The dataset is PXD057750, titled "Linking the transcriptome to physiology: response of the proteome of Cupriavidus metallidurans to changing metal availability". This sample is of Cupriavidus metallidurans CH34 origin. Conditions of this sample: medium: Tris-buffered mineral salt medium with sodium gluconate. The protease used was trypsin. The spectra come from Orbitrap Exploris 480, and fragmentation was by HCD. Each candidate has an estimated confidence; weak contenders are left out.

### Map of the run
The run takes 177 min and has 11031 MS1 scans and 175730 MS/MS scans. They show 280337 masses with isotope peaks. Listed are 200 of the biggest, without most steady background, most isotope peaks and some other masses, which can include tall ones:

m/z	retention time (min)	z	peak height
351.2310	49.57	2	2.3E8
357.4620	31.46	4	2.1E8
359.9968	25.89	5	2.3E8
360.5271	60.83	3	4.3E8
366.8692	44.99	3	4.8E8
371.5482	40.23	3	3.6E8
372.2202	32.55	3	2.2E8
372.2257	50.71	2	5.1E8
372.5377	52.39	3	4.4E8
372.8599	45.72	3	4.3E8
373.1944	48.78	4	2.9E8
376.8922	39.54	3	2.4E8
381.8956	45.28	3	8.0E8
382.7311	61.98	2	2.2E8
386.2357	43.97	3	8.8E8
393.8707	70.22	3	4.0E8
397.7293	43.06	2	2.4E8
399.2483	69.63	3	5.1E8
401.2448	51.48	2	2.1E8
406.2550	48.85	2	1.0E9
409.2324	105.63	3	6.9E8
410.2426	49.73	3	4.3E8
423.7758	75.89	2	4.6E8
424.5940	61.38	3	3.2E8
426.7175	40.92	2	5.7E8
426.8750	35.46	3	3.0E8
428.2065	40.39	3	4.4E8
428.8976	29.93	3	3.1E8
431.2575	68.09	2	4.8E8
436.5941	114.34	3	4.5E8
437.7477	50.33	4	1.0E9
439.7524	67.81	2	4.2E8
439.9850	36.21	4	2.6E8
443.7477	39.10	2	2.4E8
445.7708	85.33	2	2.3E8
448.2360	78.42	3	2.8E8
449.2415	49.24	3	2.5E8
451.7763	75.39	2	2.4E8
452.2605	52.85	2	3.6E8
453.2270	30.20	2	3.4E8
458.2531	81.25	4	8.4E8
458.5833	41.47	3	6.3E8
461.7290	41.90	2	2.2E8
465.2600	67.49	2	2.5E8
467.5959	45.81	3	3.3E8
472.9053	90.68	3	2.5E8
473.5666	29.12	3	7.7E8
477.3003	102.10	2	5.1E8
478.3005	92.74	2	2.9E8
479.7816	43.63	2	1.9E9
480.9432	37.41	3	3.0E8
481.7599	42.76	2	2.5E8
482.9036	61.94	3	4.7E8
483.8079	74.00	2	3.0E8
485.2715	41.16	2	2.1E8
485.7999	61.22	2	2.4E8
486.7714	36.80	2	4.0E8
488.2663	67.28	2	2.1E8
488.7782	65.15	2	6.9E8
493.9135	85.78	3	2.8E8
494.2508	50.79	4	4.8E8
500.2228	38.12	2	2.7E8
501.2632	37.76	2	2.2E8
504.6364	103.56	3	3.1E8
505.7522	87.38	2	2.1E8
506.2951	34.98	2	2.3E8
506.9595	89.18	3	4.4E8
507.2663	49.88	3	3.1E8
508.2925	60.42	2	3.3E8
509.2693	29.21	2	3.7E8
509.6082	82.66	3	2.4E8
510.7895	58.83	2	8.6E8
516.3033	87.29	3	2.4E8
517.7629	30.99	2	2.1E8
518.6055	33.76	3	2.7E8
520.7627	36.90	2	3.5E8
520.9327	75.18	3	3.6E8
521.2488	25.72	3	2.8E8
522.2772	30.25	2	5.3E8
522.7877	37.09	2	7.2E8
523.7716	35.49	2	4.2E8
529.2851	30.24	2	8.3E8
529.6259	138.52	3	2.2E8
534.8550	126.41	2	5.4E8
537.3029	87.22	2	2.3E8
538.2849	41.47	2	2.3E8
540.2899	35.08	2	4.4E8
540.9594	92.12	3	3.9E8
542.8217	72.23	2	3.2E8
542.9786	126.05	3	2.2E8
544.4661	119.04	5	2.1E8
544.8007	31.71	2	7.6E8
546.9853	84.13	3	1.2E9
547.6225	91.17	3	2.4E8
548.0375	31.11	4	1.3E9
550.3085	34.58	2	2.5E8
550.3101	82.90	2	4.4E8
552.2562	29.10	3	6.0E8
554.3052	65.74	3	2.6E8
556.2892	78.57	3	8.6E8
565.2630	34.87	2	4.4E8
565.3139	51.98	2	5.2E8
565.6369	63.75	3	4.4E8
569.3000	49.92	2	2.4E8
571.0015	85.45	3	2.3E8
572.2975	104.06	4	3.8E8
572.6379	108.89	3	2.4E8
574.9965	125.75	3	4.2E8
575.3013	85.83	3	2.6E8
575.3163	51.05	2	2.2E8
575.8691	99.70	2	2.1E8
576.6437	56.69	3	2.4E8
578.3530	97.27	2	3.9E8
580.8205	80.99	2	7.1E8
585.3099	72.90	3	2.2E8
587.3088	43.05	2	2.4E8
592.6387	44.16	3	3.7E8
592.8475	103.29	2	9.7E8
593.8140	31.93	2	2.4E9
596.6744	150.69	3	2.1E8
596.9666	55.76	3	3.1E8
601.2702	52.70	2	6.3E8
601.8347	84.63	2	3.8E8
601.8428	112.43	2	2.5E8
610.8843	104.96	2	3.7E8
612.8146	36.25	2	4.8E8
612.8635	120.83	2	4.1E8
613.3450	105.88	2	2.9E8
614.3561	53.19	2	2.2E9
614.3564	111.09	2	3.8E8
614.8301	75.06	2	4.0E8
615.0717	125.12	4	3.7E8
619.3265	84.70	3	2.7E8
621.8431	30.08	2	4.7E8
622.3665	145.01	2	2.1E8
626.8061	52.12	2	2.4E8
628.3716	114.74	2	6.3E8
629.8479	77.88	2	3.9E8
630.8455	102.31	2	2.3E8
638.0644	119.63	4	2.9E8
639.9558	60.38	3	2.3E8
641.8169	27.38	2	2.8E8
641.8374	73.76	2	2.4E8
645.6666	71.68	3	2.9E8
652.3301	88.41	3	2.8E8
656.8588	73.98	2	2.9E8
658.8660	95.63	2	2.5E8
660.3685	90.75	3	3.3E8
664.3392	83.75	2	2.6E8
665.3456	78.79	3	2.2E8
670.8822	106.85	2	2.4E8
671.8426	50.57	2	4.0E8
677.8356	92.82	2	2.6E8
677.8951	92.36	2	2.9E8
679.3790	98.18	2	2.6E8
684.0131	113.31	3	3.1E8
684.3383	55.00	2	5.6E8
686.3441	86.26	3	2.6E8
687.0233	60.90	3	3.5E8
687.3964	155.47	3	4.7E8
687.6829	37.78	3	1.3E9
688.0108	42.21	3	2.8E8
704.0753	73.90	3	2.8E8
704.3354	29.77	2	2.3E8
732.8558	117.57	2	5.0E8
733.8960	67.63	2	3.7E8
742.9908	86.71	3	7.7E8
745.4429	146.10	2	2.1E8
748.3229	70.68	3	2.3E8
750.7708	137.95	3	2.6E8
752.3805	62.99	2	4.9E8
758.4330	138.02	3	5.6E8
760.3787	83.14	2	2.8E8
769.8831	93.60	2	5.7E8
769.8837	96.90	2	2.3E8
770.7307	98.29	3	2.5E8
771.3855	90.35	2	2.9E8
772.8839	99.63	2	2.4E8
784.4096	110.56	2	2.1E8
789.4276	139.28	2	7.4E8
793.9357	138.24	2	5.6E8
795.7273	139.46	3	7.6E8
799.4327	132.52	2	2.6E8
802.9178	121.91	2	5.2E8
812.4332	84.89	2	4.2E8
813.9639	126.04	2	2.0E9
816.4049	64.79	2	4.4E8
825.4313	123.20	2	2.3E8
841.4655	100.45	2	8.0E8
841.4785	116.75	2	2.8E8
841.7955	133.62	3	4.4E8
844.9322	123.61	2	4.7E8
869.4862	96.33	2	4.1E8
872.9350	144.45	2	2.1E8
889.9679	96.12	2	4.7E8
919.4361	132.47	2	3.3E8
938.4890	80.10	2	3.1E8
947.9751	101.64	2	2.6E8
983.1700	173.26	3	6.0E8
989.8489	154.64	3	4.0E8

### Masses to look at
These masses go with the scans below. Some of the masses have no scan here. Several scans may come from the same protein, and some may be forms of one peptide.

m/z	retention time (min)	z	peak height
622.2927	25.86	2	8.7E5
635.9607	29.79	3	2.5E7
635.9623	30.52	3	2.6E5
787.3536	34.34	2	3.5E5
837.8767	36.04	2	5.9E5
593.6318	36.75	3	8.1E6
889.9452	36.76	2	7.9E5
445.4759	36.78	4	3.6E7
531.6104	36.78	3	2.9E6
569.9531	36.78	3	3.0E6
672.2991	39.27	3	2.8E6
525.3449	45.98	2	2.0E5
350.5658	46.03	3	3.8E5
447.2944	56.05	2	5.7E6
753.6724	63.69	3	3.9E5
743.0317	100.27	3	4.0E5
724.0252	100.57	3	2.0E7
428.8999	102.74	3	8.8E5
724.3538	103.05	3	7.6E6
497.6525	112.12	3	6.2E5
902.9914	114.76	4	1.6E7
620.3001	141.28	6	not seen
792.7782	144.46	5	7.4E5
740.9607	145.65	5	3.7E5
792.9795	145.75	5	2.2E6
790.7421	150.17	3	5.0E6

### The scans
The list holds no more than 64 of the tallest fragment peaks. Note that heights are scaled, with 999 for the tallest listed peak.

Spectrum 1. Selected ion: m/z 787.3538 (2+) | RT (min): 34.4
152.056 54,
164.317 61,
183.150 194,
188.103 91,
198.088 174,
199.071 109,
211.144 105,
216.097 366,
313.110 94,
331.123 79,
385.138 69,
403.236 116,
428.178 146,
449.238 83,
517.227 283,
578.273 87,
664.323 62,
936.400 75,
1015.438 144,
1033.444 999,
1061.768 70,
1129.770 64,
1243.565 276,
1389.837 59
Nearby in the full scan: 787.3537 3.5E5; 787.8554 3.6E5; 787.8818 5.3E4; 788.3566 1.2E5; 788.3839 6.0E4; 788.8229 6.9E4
First choice: NTDPLPGDDAESASGK (fairly confident)
Peak assignments: {"y11": 1033.444, "b2": 216.097, "y11(2+)": 517.227, "y13": 1243.565, "internal PL-CO": 183.150, "b2-H2O": 198.088, "b4": 428.178, "y11-H2O": 1015.438, "b2-NH3": 199.071, "internal PL": 211.144, "b3-H2O": 313.110, "a2": 188.103, "y6": 578.273, "y5": 449.238, "b3": 331.123, "y10": 936.400, "internal PGDD": 385.138}

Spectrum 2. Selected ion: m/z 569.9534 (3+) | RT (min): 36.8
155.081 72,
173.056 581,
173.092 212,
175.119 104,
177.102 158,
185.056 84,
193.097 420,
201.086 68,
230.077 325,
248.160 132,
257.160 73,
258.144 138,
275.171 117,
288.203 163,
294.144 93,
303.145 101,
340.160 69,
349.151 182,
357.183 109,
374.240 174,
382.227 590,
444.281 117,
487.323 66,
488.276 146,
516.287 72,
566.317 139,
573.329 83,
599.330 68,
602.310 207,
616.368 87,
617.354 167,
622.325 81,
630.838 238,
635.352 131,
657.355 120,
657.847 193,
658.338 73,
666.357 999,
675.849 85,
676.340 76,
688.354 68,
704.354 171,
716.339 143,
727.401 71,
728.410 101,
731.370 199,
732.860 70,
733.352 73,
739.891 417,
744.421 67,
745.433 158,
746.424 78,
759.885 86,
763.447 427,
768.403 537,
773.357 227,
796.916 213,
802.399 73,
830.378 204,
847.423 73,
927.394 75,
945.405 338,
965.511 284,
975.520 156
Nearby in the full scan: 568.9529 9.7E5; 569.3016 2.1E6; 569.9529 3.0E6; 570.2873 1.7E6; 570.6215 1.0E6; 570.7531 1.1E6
First choice: DGGFAERPDYRPVTK (confident)
Peak assignments: {"y11(2+)": 666.357, "y6(2+)": 382.227, "b2": 173.056, "y13(2+)": 768.403, "y6": 763.447, "y12(2+)": 739.891, "b9": 945.405, "b3": 230.077, "y10(2+)": 630.838, "y14(2+)": 796.916, "internal AE-CO": 173.092, "b8": 830.378, "y11-NH3(2+)": 657.847, "y6-H2O": 745.433, "y8": 975.520, "y9(2+)": 566.317, "y2": 248.160, "y11-H2O(2+)": 657.355, "y4": 444.281, "y13-NH3(2+)": 759.885, "y10-NH3(2+)": 622.325, "y6-NH3": 746.424, "b9-H2O": 927.394, "internal AE": 201.086}

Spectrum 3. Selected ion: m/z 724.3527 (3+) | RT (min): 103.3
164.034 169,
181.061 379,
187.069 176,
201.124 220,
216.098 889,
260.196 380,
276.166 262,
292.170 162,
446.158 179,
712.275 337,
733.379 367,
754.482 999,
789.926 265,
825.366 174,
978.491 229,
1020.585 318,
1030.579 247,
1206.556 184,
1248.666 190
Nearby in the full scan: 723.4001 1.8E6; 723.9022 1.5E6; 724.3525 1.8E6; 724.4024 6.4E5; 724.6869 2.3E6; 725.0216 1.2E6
First choice: SQDN(+0.98)FLGC(+57.02)EVHEPGVGALLK (fairly confident)
Peak assignments: {"y8": 754.482, "b2": 216.098, "y2": 260.196, "y14(2+)": 733.379, "y10": 1020.585, "y15(2+)": 789.926, "y18(2+)": 978.491, "b4": 446.158}

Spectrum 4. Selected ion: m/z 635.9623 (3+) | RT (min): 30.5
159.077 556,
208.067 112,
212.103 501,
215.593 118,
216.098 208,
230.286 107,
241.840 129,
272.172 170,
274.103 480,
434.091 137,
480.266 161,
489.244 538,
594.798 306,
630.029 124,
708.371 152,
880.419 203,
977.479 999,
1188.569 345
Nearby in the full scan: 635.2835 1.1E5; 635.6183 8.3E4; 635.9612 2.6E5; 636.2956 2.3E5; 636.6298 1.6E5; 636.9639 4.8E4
First choice: SADASQGTPNPGDEVAHPR (fairly confident)
Peak assignments: {"y9": 977.479, "b2": 159.077, "y9(2+)": 489.244, "internal PN": 212.103, "b3": 274.103, "y11": 1188.569, "y11(2+)": 594.798, "internal SQ": 216.098, "y8": 880.419, "y2": 272.172, "y4": 480.266, "y6": 708.371}

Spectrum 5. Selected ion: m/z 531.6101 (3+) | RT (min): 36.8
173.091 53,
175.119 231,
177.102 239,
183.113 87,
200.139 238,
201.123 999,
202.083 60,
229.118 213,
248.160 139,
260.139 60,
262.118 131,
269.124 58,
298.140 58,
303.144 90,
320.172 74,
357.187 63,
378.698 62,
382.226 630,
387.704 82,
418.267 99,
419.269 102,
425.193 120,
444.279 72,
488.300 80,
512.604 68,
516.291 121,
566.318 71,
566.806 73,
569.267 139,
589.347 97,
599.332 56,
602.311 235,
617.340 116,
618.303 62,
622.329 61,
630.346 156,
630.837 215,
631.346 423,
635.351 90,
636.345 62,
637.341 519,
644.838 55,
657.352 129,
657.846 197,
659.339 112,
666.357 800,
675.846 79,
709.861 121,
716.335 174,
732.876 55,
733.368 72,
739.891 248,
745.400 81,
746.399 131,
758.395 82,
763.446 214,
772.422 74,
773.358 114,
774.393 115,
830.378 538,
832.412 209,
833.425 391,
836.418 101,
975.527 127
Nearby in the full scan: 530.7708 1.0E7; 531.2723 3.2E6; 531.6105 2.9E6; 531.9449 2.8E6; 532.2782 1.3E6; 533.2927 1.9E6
Relative to scan 2, the neutral mass is about 115.03 Da lighter. The two peak together, so the shorter may have broken off the longer in the ion source. The peaks in common include that scan's y4, y6, y6(2+), y8, y9(2+), y10(2+), y11(2+) and y12(2+). Shifted by that mass: scan 2's b9 to 830.378 (b8 here).
First choice: GGFAERPDYRPVTK (confident)
Peak assignments: {"y11(2+)": 666.357, "y6(2+)": 382.226, "b8": 830.378, "y12(2+)": 739.891, "y10(2+)": 630.837, "y6": 763.446, "y11-NH3(2+)": 657.846, "y2": 248.160, "b3": 262.118, "y11-H2O(2+)": 657.352, "y8": 975.527, "internal YRPV": 516.291, "y4": 444.279, "y9(2+)": 566.318, "y13(3+)": 512.604, "internal AER": 357.187, "b6": 618.303, "y10-NH3(2+)": 622.329}

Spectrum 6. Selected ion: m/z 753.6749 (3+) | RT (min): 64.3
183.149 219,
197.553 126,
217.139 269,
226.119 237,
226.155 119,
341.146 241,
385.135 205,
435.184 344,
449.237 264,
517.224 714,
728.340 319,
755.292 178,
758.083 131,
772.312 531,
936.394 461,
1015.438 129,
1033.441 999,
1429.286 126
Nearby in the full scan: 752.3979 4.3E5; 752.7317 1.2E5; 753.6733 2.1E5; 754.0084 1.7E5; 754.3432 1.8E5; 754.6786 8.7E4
Compared with scan 1, this peptide measures about 685.31 Da heavier. The peaks in common include that scan's y5, y10, y11 and y11(2+).
First choice: MLPQDTNTDPLPGDDAESASGK (tentative)
Peak assignments: {"y11": 1033.441, "y11(2+)": 517.224, "y10": 936.394, "a2": 217.139, "y5": 449.237, "internal PQD": 341.146, "internal PQ": 226.119, "internal PGDD": 385.135, "y11-H2O": 1015.438}

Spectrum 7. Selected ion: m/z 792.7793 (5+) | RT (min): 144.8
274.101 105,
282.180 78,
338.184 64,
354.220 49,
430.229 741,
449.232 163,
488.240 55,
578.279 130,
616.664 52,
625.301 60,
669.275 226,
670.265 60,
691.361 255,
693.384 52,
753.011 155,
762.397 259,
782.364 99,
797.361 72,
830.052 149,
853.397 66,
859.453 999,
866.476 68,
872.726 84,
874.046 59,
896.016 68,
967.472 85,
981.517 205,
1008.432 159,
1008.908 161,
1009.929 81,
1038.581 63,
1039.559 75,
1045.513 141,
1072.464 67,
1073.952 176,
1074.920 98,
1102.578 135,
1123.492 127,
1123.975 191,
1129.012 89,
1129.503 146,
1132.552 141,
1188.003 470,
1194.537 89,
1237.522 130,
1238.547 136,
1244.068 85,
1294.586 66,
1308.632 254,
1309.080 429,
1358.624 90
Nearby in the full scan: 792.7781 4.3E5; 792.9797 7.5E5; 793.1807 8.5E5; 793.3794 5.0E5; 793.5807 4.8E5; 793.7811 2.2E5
First choice: LKPGGYIHC(+57.02)ATDWEEYAHQMVEVLSGEPALENTSK (fairly confident)
Peak assignments: {"y8": 859.453, "y8(2+)": 430.229, "y7": 762.397, "y6": 691.361, "y4": 449.232, "b19(3+)": 753.011, "y11": 1132.552, "y10": 1045.513, "y5": 578.279, "internal SGE": 274.101, "b19(2+)": 1129.012, "b20(2+)": 1194.537, "b21(2+)": 1244.068, "b22(3+)": 872.726, "internal PAL": 282.180, "b8": 866.476}

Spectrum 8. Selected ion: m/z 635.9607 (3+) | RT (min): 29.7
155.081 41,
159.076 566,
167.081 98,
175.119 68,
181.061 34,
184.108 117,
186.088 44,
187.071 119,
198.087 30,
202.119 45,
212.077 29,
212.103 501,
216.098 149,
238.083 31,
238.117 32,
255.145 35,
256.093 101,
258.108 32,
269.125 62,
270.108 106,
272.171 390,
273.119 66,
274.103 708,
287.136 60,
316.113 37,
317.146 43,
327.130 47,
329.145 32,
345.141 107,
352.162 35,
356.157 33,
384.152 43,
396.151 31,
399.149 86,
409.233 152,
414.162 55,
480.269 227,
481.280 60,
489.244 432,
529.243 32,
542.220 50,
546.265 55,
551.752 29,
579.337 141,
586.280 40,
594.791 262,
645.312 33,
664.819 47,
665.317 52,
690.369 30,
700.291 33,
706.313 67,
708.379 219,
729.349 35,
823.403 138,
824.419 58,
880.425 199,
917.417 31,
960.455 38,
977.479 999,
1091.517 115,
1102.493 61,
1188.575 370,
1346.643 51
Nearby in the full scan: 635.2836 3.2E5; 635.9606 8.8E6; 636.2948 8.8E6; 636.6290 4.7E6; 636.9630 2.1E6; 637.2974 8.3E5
Same precursor as scan 4. The peaks in common include scan 4's y2, y4, y6, y8, y9, y9(2+), y11 and y11(2+).
First choice: SADASQGTPNPGDEVAHPR (confident)
Peak assignments: {"y9": 977.479, "b3": 274.103, "b2": 159.076, "internal PN": 212.103, "y9(2+)": 489.244, "y2": 272.171, "y11": 1188.575, "y11(2+)": 594.791, "y4": 480.269, "y6": 708.379, "y8": 880.425, "y3": 409.233, "internal SQ": 216.098, "y5": 579.337, "y7": 823.403, "internal AD": 187.071, "internal PN-CO": 184.108, "y10": 1091.517, "b4": 345.141, "internal PGD": 270.108, "b3-H2O": 256.093, "internal PGDE": 399.149, "y1": 175.119, "internal SQG": 273.119, "internal NPG": 269.125, "internal ASQ": 287.136, "b5-H2O": 414.162, "y10(2+)": 546.265, "y13-NH3(2+)": 665.317, "y13": 1346.643, "b6-H2O": 542.220, "b4-H2O": 327.130, "y13-H2O(2+)": 664.819, "internal QG": 186.088, "a4": 317.146, "internal NPGD": 384.152, "internal PG": 155.081, "y11-NH3(2+)": 586.280, "y9-NH3": 960.455, "y2-NH3": 255.145, "y14-NH3(2+)": 729.349, "b8-H2O": 700.291, "y12(2+)": 645.312, "internal ADA": 258.108, "y6-H2O": 690.369, "internal SQ-H2O": 198.087}

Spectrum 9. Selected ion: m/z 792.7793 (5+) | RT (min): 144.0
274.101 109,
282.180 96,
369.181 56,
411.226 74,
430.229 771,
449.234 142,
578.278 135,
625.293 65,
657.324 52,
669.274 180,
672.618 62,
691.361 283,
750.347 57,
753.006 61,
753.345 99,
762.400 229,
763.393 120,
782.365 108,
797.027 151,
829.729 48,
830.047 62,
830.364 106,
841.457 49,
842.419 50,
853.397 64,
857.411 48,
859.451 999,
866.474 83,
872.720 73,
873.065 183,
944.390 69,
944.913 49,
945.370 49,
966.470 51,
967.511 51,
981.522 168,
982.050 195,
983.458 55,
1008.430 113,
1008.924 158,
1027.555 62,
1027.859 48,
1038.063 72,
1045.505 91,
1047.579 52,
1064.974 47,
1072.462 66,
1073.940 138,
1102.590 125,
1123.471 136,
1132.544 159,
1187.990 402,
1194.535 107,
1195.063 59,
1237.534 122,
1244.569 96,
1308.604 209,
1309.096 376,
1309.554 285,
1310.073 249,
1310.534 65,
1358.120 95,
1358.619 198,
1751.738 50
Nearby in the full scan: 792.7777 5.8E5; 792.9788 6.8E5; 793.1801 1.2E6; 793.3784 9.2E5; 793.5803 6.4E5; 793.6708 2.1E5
The same precursor as scan 7. The peaks in common include that scan's y4, y5, y6, y7, y8, y8(2+), y10 and y11.
First choice: LKPGGYIHC(+57.02)ATDWEEYAHQMVEVLSGEPALENTSK (fairly confident)
Peak assignments: {"y8": 859.451, "y8(2+)": 430.229, "b22(2+)+i": 1309.096, "y6": 691.361, "y7": 762.400, "b22(2+)": 1308.604, "b23(2+)+i": 1358.619, "y11": 1132.544, "y4": 449.234, "y5": 578.278, "internal SGE": 274.101, "b20(2+)": 1194.535, "b19(3+)+i": 753.345, "internal PAL": 282.180, "b23(2+)": 1358.120, "y10": 1045.505, "b8": 866.474, "internal EPAL": 411.226, "b22(3+)": 872.720, "b19(3+)": 753.006, "b13(2+)": 750.347, "b12(2+)": 657.324, "y8-NH3": 842.419, "y8-H2O": 841.457, "b18(2+)": 1064.974}

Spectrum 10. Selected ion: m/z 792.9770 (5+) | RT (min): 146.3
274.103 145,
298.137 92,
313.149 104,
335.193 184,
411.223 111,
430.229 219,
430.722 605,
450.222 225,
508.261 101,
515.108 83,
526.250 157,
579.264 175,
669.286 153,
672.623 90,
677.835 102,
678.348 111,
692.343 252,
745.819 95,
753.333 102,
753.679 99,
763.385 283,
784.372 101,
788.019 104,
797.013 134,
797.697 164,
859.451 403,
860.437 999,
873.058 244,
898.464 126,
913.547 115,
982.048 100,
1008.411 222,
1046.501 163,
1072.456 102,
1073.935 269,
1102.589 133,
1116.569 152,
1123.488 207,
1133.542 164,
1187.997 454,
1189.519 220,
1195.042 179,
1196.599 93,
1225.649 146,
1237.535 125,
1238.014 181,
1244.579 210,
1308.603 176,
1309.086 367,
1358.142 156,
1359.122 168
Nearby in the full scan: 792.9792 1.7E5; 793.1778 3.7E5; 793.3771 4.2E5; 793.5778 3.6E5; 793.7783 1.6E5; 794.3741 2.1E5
Against scan 7, the neutral mass is about 0.99 Da heavier. Shifted by that mass: scan 7's y4 to 450.222, y5 to 579.264, y6 to 692.343, y7 to 763.385, y8 to 860.437.
First choice: LKPGGYIHC(+57.02)ATDWEEYAHQMVEVLSGEPALEN(+0.98)TSK (fairly confident)
Peak assignments: {"y8": 860.437, "y8(2+)": 430.722, "y7": 763.385, "y6": 692.343, "y4": 450.222, "y3": 335.193, "y5": 579.264, "y11": 1133.542, "y10": 1046.501, "internal PALEN(+0.98)": 526.250, "internal SGE": 274.103, "internal EPAL": 411.223, "internal EPA": 298.137}

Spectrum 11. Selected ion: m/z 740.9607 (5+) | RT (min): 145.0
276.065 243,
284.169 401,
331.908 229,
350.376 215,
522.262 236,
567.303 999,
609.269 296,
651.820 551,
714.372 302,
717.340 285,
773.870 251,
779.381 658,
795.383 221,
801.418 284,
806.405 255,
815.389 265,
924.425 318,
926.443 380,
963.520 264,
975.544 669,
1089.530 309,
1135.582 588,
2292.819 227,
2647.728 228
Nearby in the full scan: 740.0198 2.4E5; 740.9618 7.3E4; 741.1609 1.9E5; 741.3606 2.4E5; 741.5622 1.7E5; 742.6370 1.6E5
First choice: IMQHDAVEVAAHMLTENSLDGVHIYFPDPWHK (fairly confident)
Peak assignments: {"y4": 567.303, "y6": 779.381, "b12(2+)": 651.820, "y2": 284.169, "y7": 926.443, "b8": 924.425, "y8": 1089.530, "b13(2+)": 717.340, "b15-H2O(2+)": 815.389, "b14(2+)": 773.870, "b7": 795.383}

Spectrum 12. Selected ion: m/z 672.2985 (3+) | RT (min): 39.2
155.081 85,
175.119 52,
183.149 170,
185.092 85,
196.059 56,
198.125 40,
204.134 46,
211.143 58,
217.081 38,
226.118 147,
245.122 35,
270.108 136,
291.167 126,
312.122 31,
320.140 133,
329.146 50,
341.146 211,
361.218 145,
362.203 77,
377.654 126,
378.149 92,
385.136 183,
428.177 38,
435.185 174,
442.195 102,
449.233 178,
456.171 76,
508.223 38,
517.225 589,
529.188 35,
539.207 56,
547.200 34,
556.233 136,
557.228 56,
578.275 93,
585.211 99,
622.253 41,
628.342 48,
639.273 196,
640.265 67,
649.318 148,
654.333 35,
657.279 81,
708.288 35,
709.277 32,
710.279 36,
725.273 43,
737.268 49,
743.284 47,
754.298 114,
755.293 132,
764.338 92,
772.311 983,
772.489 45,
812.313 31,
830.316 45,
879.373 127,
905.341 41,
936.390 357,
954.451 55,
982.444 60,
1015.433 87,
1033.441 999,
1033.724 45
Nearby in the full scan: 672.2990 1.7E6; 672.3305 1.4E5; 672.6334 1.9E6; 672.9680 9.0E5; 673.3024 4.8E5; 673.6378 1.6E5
Compared with scan 1, the neutral mass is about 441.18 Da heavier. The peaks in common include that scan's y5, y6, y10, y11 and y11(2+). Shifted by that mass: scan 1's b2 to 657.279 (b6 here), b3 to 772.311 (b7 here).
First choice: PQDTNTDPLPGDDAESASGK (confident)
Peak assignments: {"y11": 1033.441, "b7": 772.311, "y11(2+)": 517.225, "y10": 936.390, "b3": 341.146, "b6-H2O": 639.273, "internal PGDD": 385.136, "y5": 449.233, "internal PL-CO": 183.149, "y7": 649.318, "b2": 226.118, "internal PGD": 270.108, "b5": 556.233, "b7-NH3": 755.293, "y9": 879.373, "y3": 291.167, "b7-H2O": 754.298, "b4": 442.195, "internal PGDDAE": 585.211, "y6": 578.275, "y8": 764.338, "y11-H2O": 1015.433, "internal PG": 155.081, "b6": 657.279, "y4": 362.203, "internal PGDDA": 456.171, "b6-NH3": 640.265, "b9": 982.444, "internal PL": 211.143, "b5-NH3": 539.207, "a9": 954.451, "y2": 204.134, "a2": 198.125, "y11-H2O(2+)": 508.223, "internal DT": 217.081, "internal NTDP": 428.177}

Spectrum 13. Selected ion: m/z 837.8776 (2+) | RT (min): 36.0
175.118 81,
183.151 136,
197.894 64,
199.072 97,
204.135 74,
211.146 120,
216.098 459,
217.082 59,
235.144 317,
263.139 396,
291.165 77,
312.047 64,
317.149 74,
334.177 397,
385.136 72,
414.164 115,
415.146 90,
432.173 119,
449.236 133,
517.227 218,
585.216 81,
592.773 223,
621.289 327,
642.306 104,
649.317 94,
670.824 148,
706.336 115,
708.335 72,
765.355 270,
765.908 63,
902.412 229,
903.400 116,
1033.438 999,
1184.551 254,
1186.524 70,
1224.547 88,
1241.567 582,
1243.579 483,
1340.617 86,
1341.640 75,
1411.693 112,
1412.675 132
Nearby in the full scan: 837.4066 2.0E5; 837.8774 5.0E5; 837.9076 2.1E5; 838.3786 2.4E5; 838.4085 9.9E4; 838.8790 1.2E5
Relative to scan 1, the neutral mass is about 101.05 Da heavier. Shared peaks include scan 1's y5, y11, y11(2+) and y13. Moved by the same mass: scan 1's b2 to 317.149 (b3 here), b3 to 432.173 (b4 here).
First choice: TNTDPLPGDDAESASGK (confident)
Peak assignments: {"y11": 1033.438, "y13": 1243.579, "b2": 216.098, "y11(2+)": 517.227, "internal PL-CO": 183.151, "y5": 449.236, "internal PL": 211.146, "b4": 432.173, "b4-H2O": 414.164, "b6": 642.306, "b2-NH3": 199.072, "y7": 649.317, "b4-NH3": 415.146, "internal PGDDAE": 585.216, "y3": 291.165, "y2": 204.135, "b3": 317.149, "internal PGDD": 385.136, "internal TD": 217.082}

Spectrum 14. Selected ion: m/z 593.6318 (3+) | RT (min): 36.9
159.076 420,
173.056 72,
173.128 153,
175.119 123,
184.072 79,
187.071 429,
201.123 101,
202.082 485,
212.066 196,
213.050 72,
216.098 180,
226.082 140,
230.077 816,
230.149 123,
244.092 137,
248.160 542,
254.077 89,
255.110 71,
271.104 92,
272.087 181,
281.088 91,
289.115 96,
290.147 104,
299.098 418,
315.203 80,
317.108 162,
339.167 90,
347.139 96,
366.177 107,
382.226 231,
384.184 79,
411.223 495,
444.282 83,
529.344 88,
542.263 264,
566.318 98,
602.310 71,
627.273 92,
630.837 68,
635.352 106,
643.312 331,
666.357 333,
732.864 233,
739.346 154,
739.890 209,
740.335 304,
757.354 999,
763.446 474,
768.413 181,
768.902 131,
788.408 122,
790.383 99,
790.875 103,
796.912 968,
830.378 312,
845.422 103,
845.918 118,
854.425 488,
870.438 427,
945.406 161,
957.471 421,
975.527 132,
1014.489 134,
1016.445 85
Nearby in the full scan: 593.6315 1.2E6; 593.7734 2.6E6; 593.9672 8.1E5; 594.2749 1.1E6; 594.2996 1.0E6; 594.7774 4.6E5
Against scan 2, the neutral mass is about 71.04 Da heavier. Recurring here: that scan's y6, y6(2+), y8, y9(2+), y10(2+), y11(2+), y12(2+) and y14(2+). Shifted by that mass: scan 2's b2 to 244.092 (b3 here), b9 to 1016.445 (b10 here).
First choice: ADGGFAERPDYRPVTK (confident)
Peak assignments: {"y14(2+)": 796.912, "internal DGG": 230.077, "y2": 248.160, "y15(2+)": 854.425, "y6": 763.446, "b2": 187.071, "a2": 159.076, "y11(2+)": 666.357, "y6(2+)": 382.226, "y12(2+)": 739.890, "a3": 216.098, "internal VT-CO": 173.128, "b3-H2O": 226.082, "b3": 244.092, "y8": 975.527, "y2-H2O": 230.149, "y15-NH3(2+)": 845.918, "y15-H2O(2+)": 845.422, "internal VT": 201.123, "y9(2+)": 566.318, "b10": 1016.445, "y4": 444.282, "internal DG": 173.056, "y10(2+)": 630.837}

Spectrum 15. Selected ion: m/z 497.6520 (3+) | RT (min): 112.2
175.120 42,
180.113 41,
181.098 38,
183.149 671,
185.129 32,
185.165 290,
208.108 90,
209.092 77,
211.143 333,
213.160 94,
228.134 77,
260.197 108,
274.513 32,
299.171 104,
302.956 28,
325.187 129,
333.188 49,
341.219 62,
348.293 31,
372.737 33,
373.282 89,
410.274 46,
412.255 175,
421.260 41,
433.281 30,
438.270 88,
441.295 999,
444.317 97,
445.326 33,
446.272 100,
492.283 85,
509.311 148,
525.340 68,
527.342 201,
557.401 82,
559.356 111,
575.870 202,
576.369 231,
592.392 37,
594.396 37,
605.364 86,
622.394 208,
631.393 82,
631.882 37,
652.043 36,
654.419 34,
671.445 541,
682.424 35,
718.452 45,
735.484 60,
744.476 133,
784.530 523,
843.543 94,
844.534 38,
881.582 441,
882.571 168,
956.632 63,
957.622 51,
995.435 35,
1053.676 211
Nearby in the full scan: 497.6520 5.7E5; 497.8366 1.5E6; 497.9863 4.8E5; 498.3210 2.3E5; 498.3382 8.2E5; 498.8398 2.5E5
First choice: LVQPPLVK(+57.02)LLASR (fairly confident)
Peak assignments: {"a2": 185.165, "y10(2+)+i": 576.369, "y9": 1053.676, "y10(2+)": 575.870, "y9(2+)": 527.342, "y6": 744.476, "internal VQP": 325.187, "y5": 559.356, "y4": 446.272, "b2": 213.160, "y7": 843.543, "b4": 438.270, "y8": 956.632, "b3": 341.219, "y3": 333.188, "a4": 410.274, "y1": 175.120, "y6(2+)": 372.737}

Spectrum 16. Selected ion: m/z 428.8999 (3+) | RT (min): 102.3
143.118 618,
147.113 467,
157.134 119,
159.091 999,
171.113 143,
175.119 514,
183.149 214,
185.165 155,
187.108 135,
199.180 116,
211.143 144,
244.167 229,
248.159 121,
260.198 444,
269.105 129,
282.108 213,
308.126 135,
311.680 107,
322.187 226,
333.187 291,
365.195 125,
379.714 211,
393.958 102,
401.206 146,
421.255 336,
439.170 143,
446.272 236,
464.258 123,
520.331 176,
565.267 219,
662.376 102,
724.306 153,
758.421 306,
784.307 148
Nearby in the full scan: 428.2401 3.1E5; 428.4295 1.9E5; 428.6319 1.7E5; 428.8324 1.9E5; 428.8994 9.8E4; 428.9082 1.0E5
First choice: LGHGVWDVVFR (confident)
Peak assignments: {"immonium W": 159.091, "a2": 143.118, "y1": 175.119, "y3": 421.255, "y2": 322.187, "y4": 520.331, "b2": 171.113, "b4": 365.195, "b5": 464.258}

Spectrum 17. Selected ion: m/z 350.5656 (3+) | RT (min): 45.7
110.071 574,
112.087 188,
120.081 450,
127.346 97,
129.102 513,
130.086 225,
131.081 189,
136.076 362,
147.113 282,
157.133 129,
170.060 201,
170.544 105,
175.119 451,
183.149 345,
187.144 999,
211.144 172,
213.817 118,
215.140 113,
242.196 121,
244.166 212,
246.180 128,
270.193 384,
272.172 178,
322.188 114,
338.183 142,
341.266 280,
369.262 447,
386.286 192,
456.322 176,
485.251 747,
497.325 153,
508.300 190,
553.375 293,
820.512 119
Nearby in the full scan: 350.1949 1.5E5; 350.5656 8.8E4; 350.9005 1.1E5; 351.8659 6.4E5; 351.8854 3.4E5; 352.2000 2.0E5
First choice: RLVQPPLVK (confident)
Peak assignments: {"y1-H2O": 129.102, "b3": 369.262, "b2": 270.193, "y5": 553.375, "y1": 147.113, "a3": 341.266, "y1-NH3": 130.086, "immonium R-NH3": 112.087, "y4": 456.322, "b4": 497.325, "y2": 246.180, "a2": 242.196}

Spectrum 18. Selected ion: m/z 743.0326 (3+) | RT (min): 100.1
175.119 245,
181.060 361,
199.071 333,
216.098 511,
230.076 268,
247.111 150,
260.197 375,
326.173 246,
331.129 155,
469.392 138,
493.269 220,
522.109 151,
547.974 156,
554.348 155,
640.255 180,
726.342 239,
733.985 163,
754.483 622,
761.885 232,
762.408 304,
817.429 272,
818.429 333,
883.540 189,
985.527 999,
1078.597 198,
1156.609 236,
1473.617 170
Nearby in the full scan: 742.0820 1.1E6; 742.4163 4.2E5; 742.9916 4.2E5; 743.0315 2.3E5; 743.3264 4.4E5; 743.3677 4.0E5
First choice: SQDNFLGC(+57.02)EVH(+57.02)EPGVGALLK (doubtful)
Peak assignments: {"y8": 754.483, "b2": 216.098, "y2": 260.197, "y15(2+)": 818.429, "b2-NH3": 199.071, "y14(2+)": 761.885, "y9": 883.540, "b12": 1473.617, "b3": 331.129}

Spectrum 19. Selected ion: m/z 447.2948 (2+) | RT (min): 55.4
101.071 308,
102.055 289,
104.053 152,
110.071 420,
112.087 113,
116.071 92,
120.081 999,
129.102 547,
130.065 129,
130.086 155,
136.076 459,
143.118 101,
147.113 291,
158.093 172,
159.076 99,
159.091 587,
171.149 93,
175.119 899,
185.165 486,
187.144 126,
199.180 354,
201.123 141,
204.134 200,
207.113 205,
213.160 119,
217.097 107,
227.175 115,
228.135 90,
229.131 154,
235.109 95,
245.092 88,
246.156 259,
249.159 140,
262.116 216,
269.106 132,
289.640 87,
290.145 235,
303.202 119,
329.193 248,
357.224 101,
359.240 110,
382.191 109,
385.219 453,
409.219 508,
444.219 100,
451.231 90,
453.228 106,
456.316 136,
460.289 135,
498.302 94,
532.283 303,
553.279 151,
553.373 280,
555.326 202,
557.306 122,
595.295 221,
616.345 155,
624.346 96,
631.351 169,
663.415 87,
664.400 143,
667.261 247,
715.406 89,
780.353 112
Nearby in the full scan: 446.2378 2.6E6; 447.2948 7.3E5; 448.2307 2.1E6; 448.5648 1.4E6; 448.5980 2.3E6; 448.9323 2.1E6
Compared with scan 17, the neutral mass is about 156.10 Da lighter. The peaks in common include scan 17's y1, y4 and y5. Shifted by that mass: that scan's b3 to 213.160 (b2 here).
First choice: LVQPPLVK (fairly confident)
Peak assignments: {"y1-H2O": 129.102, "a2": 185.165, "immonium Q": 101.071, "y1": 147.113, "y5": 553.373, "y1-NH3": 130.086, "y6-NH3": 664.400, "y4": 456.316, "b2": 213.160}
Likely also present: RVEIGSTWYAR, charge 3, m/z 446.57; its peaks: y1 175.119, y2 246.156, b3 385.219, y3 409.219, b4 498.302, b5 555.326, y4 595.295

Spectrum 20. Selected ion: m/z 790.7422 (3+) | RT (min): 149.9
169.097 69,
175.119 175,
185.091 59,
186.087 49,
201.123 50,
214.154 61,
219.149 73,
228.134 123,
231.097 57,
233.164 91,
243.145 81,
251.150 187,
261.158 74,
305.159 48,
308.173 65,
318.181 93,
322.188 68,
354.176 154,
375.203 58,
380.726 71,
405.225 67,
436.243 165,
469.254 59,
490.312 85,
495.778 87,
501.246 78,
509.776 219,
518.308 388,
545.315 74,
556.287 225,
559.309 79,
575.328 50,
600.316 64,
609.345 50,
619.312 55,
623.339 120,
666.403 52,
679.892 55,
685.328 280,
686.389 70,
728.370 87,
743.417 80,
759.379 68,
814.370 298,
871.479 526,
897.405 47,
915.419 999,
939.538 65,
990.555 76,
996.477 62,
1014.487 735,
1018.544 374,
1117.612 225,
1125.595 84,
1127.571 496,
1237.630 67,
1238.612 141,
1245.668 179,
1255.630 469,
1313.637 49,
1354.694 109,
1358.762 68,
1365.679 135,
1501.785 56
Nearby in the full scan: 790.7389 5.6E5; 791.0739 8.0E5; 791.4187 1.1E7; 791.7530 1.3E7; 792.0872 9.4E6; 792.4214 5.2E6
First choice: EAPSILEIGFGMGETTAHIAGLR (tentative)
Peak assignments: {"y1": 175.119, "y11": 1125.595, "y15(2+)": 759.379, "y9": 939.538, "y6": 666.403}
Likely also present: LHGPIPAGQFVQLVTEESFFR, charge 3, m/z 791.42; its peaks: b2 251.150, b3 308.173, y2 322.188, b4 405.225, y3 469.254, b5 518.308, y4 556.287, y5 685.328, b8 743.417, y6 814.370, b9 871.479, y7 915.419, y8 1014.487, b10 1018.544, b11 1117.612, y9 1127.571, b12 1245.668, y10 1255.630, y11 1354.694, b13 1358.762

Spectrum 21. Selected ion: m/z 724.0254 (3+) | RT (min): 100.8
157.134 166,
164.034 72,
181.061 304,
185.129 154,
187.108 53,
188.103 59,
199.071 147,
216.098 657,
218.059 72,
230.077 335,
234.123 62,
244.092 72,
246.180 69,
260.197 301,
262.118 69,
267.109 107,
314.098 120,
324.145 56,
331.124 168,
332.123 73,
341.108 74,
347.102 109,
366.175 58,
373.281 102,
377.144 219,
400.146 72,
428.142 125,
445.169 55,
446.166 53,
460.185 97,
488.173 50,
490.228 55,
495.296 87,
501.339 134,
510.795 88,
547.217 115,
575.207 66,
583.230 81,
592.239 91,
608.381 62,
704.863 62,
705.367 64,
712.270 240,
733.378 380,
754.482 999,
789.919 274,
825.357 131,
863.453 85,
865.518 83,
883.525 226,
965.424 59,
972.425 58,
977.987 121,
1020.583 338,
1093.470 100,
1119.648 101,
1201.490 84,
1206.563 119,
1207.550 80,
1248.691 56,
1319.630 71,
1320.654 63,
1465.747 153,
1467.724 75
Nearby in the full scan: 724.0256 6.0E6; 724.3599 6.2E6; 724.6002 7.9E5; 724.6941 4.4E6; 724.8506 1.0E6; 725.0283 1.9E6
Relative to scan 3, this peptide measures about 0.98 Da lighter. Shared peaks include scan 3's b2, y2, y8, y10, y14(2+) and y15(2+). Moved by the same mass, divided by the ion's charge: that scan's b4 to 445.169, y18(2+) to 977.987.
First choice: SQDNFLGC(+57.02)EVHEPGVGALLK (confident)
Peak assignments: {"y8": 754.482, "b2": 216.098, "y14(2+)": 733.378, "y10": 1020.583, "internal DN": 230.077, "y2": 260.197, "y15(2+)": 789.919, "y9": 883.525, "internal DNF": 377.144, "b3": 331.124, "internal AL-CO": 157.134, "internal AL": 185.129, "y14": 1465.747, "b2-NH3": 199.071, "y5": 501.339, "b4-NH3": 428.142, "y18(2+)": 977.987, "b3-NH3": 314.098, "internal GC(+57.02)E": 347.102, "internal HE": 267.109, "y3": 373.281, "y11": 1119.648, "internal LGC(+57.02)E": 460.185, "b5": 592.239, "y10(2+)": 510.795, "y16(2+)": 863.453, "y9-H2O": 865.518, "internal QD": 244.092, "internal GC(+57.02)": 218.059, "internal NF": 262.118, "b5-NH3": 575.207, "y13(2+)+i": 705.367, "y13(2+)": 704.863, "internal NF-CO": 234.123, "a2": 188.103, "internal EVH": 366.175, "y12": 1248.691, "b4": 445.169, "internal DNFL": 490.228}

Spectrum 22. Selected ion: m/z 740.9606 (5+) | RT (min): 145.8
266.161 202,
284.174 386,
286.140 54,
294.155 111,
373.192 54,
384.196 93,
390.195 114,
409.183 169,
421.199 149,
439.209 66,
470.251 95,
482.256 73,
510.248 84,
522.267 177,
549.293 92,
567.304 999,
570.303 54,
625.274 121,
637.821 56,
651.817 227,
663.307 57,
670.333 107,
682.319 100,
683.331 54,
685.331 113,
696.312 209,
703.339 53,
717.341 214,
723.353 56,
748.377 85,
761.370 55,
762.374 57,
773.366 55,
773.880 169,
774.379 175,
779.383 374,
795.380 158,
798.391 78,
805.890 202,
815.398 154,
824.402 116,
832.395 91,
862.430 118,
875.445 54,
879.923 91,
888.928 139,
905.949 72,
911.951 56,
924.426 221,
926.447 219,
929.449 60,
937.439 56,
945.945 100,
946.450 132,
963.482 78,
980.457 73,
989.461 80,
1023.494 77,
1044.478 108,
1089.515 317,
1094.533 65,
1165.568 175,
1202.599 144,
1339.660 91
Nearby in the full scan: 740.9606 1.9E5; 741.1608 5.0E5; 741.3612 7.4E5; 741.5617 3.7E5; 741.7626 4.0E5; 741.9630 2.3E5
The same precursor as scan 11. Recurring here: scan 11's b12(2+), b13(2+), b14(2+), y2, y4, y6, y7 and y8.
First choice: IMQHDAVEVAAHMLTENSLDGVHIYFPDPWHK (confident)
Peak assignments: {"y4": 567.304, "y2": 284.174, "y6": 779.383, "y8": 1089.515, "b12(2+)": 651.817, "b8": 924.426, "y7": 926.447, "b13(2+)": 717.341, "b6": 696.312, "y13(2+)": 805.890, "y2-H2O": 266.161, "b14(2+)+i": 774.379, "b11": 1165.568, "internal DGVH": 409.183, "b14(2+)": 773.880, "b7": 795.380, "b15-H2O(2+)": 815.398, "internal PWH": 421.199, "y9": 1202.599, "b16(2+)": 888.928, "b17(2+)+i": 946.450, "b5": 625.274, "y14(2+)": 862.430, "b15(2+)": 824.402, "y6(2+)": 390.195, "y17(3+)": 685.331, "internal GVH": 294.155, "y10(2+)": 670.333, "b17(2+)": 945.945, "y3": 470.251, "y4-H2O": 549.293, "b16-H2O(2+)": 879.923, "y10": 1339.660, "y12(2+)": 748.377, "b4": 510.248, "b18(2+)": 989.461, "b9": 1023.494, "a4": 482.256, "b18-H2O(2+)": 980.457, "y15(2+)": 905.949, "b10": 1094.533, "b17-NH3(2+)": 937.439, "y6-H2O": 761.370, "b3": 373.192, "internal DAV": 286.140}

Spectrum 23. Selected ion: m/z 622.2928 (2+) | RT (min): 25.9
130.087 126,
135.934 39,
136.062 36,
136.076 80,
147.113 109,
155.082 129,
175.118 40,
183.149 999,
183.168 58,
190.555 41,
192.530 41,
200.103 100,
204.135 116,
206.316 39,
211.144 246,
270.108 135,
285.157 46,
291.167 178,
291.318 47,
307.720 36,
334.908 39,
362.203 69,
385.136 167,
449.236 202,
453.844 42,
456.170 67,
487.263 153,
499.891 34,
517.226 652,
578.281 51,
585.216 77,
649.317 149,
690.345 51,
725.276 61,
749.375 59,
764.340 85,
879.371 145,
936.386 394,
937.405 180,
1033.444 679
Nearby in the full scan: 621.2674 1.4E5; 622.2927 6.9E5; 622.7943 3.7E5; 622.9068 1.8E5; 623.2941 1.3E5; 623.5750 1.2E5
Compared with scan 1, this peptide measures about 330.12 Da lighter. Shared peaks include scan 1's y5, y6, y10, y11 and y11(2+).
First choice: PLPGDDAESASGK (confident)
Peak assignments: {"a2": 183.149, "y11": 1033.444, "y11(2+)": 517.226, "y10": 936.386, "b2": 211.144, "y5": 449.236, "y3": 291.167, "internal PGDD": 385.136, "y7": 649.317, "y9": 879.371, "internal PGD": 270.108, "internal PG": 155.082, "y1-NH3": 130.087, "y2": 204.135, "y1": 147.113, "y8": 764.340, "internal PGDDAE": 585.216, "y4": 362.203, "internal PGDDA": 456.170, "y6": 578.281}

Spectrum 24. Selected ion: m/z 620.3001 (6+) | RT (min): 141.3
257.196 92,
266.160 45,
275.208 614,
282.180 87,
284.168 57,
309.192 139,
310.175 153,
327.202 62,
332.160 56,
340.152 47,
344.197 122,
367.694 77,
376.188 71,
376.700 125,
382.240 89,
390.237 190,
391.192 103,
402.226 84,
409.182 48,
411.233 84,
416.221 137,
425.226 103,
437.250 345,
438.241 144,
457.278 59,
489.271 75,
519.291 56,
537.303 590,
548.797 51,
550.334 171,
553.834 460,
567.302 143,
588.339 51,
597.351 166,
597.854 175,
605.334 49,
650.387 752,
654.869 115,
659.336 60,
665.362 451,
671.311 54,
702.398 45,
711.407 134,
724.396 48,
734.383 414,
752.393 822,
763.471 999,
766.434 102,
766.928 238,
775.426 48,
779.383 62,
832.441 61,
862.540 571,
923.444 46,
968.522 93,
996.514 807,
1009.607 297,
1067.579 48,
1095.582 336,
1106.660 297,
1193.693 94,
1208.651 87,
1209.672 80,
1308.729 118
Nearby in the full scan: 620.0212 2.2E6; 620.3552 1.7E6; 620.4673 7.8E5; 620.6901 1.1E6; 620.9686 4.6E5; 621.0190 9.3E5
First choice: IMQHDAVEVAAHM(+15.99)LTENSLDGVHIYFPDPWHK (tentative) or IM(+15.99)QHDAVEVAAHMLTENSLDGVHIYFPDPWHK (doubtful)
Peak assignments, taking the likeliest candidate: {"y4": 567.302, "y6": 779.383, "y2": 284.168, "b6-NH3(2+)": 340.152, "y2-H2O": 266.160}

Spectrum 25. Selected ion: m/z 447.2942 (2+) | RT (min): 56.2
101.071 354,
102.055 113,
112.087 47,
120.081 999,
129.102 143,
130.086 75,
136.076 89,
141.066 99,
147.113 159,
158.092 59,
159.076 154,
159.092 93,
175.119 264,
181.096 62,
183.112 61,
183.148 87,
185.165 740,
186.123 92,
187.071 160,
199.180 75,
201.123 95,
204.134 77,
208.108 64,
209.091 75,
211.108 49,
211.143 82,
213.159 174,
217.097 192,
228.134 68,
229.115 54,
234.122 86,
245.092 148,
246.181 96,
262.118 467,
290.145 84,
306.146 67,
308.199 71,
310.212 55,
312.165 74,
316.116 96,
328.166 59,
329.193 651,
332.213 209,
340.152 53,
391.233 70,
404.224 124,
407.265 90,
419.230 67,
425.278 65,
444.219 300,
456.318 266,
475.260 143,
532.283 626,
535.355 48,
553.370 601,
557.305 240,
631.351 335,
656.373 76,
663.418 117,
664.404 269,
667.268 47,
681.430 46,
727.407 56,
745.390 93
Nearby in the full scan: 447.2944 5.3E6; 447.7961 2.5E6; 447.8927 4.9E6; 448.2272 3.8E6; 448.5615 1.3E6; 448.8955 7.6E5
Same precursor as scan 19. Recurring here: scan 19's b2, y1, y4 and y5.
First choice: LVQPPLVK (confident)
Peak assignments: {"a2": 185.165, "y5": 553.370, "immonium Q": 101.071, "y6-NH3": 664.404, "y4": 456.318, "b2": 213.159, "y1": 147.113, "y1-H2O": 129.102, "y2": 246.181, "internal PPLV": 407.265, "y1-NH3": 130.086, "internal PPL": 308.199, "internal PLV": 310.212, "y6": 681.430}
Likely also present: GEEVEAAVIDGPR, charge 3, m/z 447.89; its peaks: y1 175.119, b2 187.071, b3 316.116, y3 329.193, y4 444.219, y5 557.305, y6 656.373, y7 727.407

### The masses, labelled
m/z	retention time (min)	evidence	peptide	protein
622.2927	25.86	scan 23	PLPGDDAESASGK	trmB
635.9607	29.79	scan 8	SADASQGTPNPGDEVAHPR	trmB
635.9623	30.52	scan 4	SADASQGTPNPGDEVAHPR	trmB
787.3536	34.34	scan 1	NTDPLPGDDAESASGK	trmB
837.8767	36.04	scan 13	TNTDPLPGDDAESASGK	trmB
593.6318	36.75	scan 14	ADGGFAERPDYRPVTK	trmB
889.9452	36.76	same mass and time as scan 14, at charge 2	ADGGFAERPDYRPVTK	trmB
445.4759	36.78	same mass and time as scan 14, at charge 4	ADGGFAERPDYRPVTK	trmB
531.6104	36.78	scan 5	GGFAERPDYRPVTK	trmB
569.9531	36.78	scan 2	DGGFAERPDYRPVTK	trmB
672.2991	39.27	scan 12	PQDTNTDPLPGDDAESASGK	trmB
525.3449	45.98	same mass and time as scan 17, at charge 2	RLVQPPLVK	trmB
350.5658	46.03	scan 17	RLVQPPLVK	trmB
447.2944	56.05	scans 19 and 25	LVQPPLVK	trmB
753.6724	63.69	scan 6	MLPQDTNTDPLPGDDAESASGK (uncertain)	trmB, if the peptide is right
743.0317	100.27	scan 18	SQDNFLGC(+57.02)EVH(+57.02)EPGVGALLK (only a guess)	trmB, if the peptide is right
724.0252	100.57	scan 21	SQDNFLGC(+57.02)EVHEPGVGALLK	trmB
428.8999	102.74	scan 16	LGHGVWDVVFR	trmB
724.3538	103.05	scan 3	SQDN(+0.98)FLGC(+57.02)EVHEPGVGALLK	trmB
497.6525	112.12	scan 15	LVQPPLVK(+57.02)LLASR	trmB
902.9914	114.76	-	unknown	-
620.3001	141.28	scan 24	IMQHDAVEVAAHM(+15.99)LTENSLDGVHIYFPDPWHK (only a guess)	trmB, if the peptide is right
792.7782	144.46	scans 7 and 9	LKPGGYIHC(+57.02)ATDWEEYAHQMVEVLSGEPALENTSK	trmB
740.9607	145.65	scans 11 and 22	IMQHDAVEVAAHMLTENSLDGVHIYFPDPWHK	trmB
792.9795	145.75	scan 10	LKPGGYIHC(+57.02)ATDWEEYAHQMVEVLSGEPALEN(+0.98)TSK	trmB
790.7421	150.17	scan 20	EAPSILEIGFGMGETTAHIAGLR (uncertain)	trmB, if the peptide is right

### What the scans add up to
- Scans 1, 2, 3, 4, 5, 7, 8, 9, 10, 11, 12, 13, 14, 15, 16, 17, 19, 21, 22, 23 and 25: 15 peptides of tRNA (guanine-N(7)-)-methyltransferase (trmB, Q1LJU9). These scans cover residues 3-41, 109-128, 140-171, 178-242 and 250-260 of its 262 residues. Scans 6, 18, 20 and 24 may belong here too.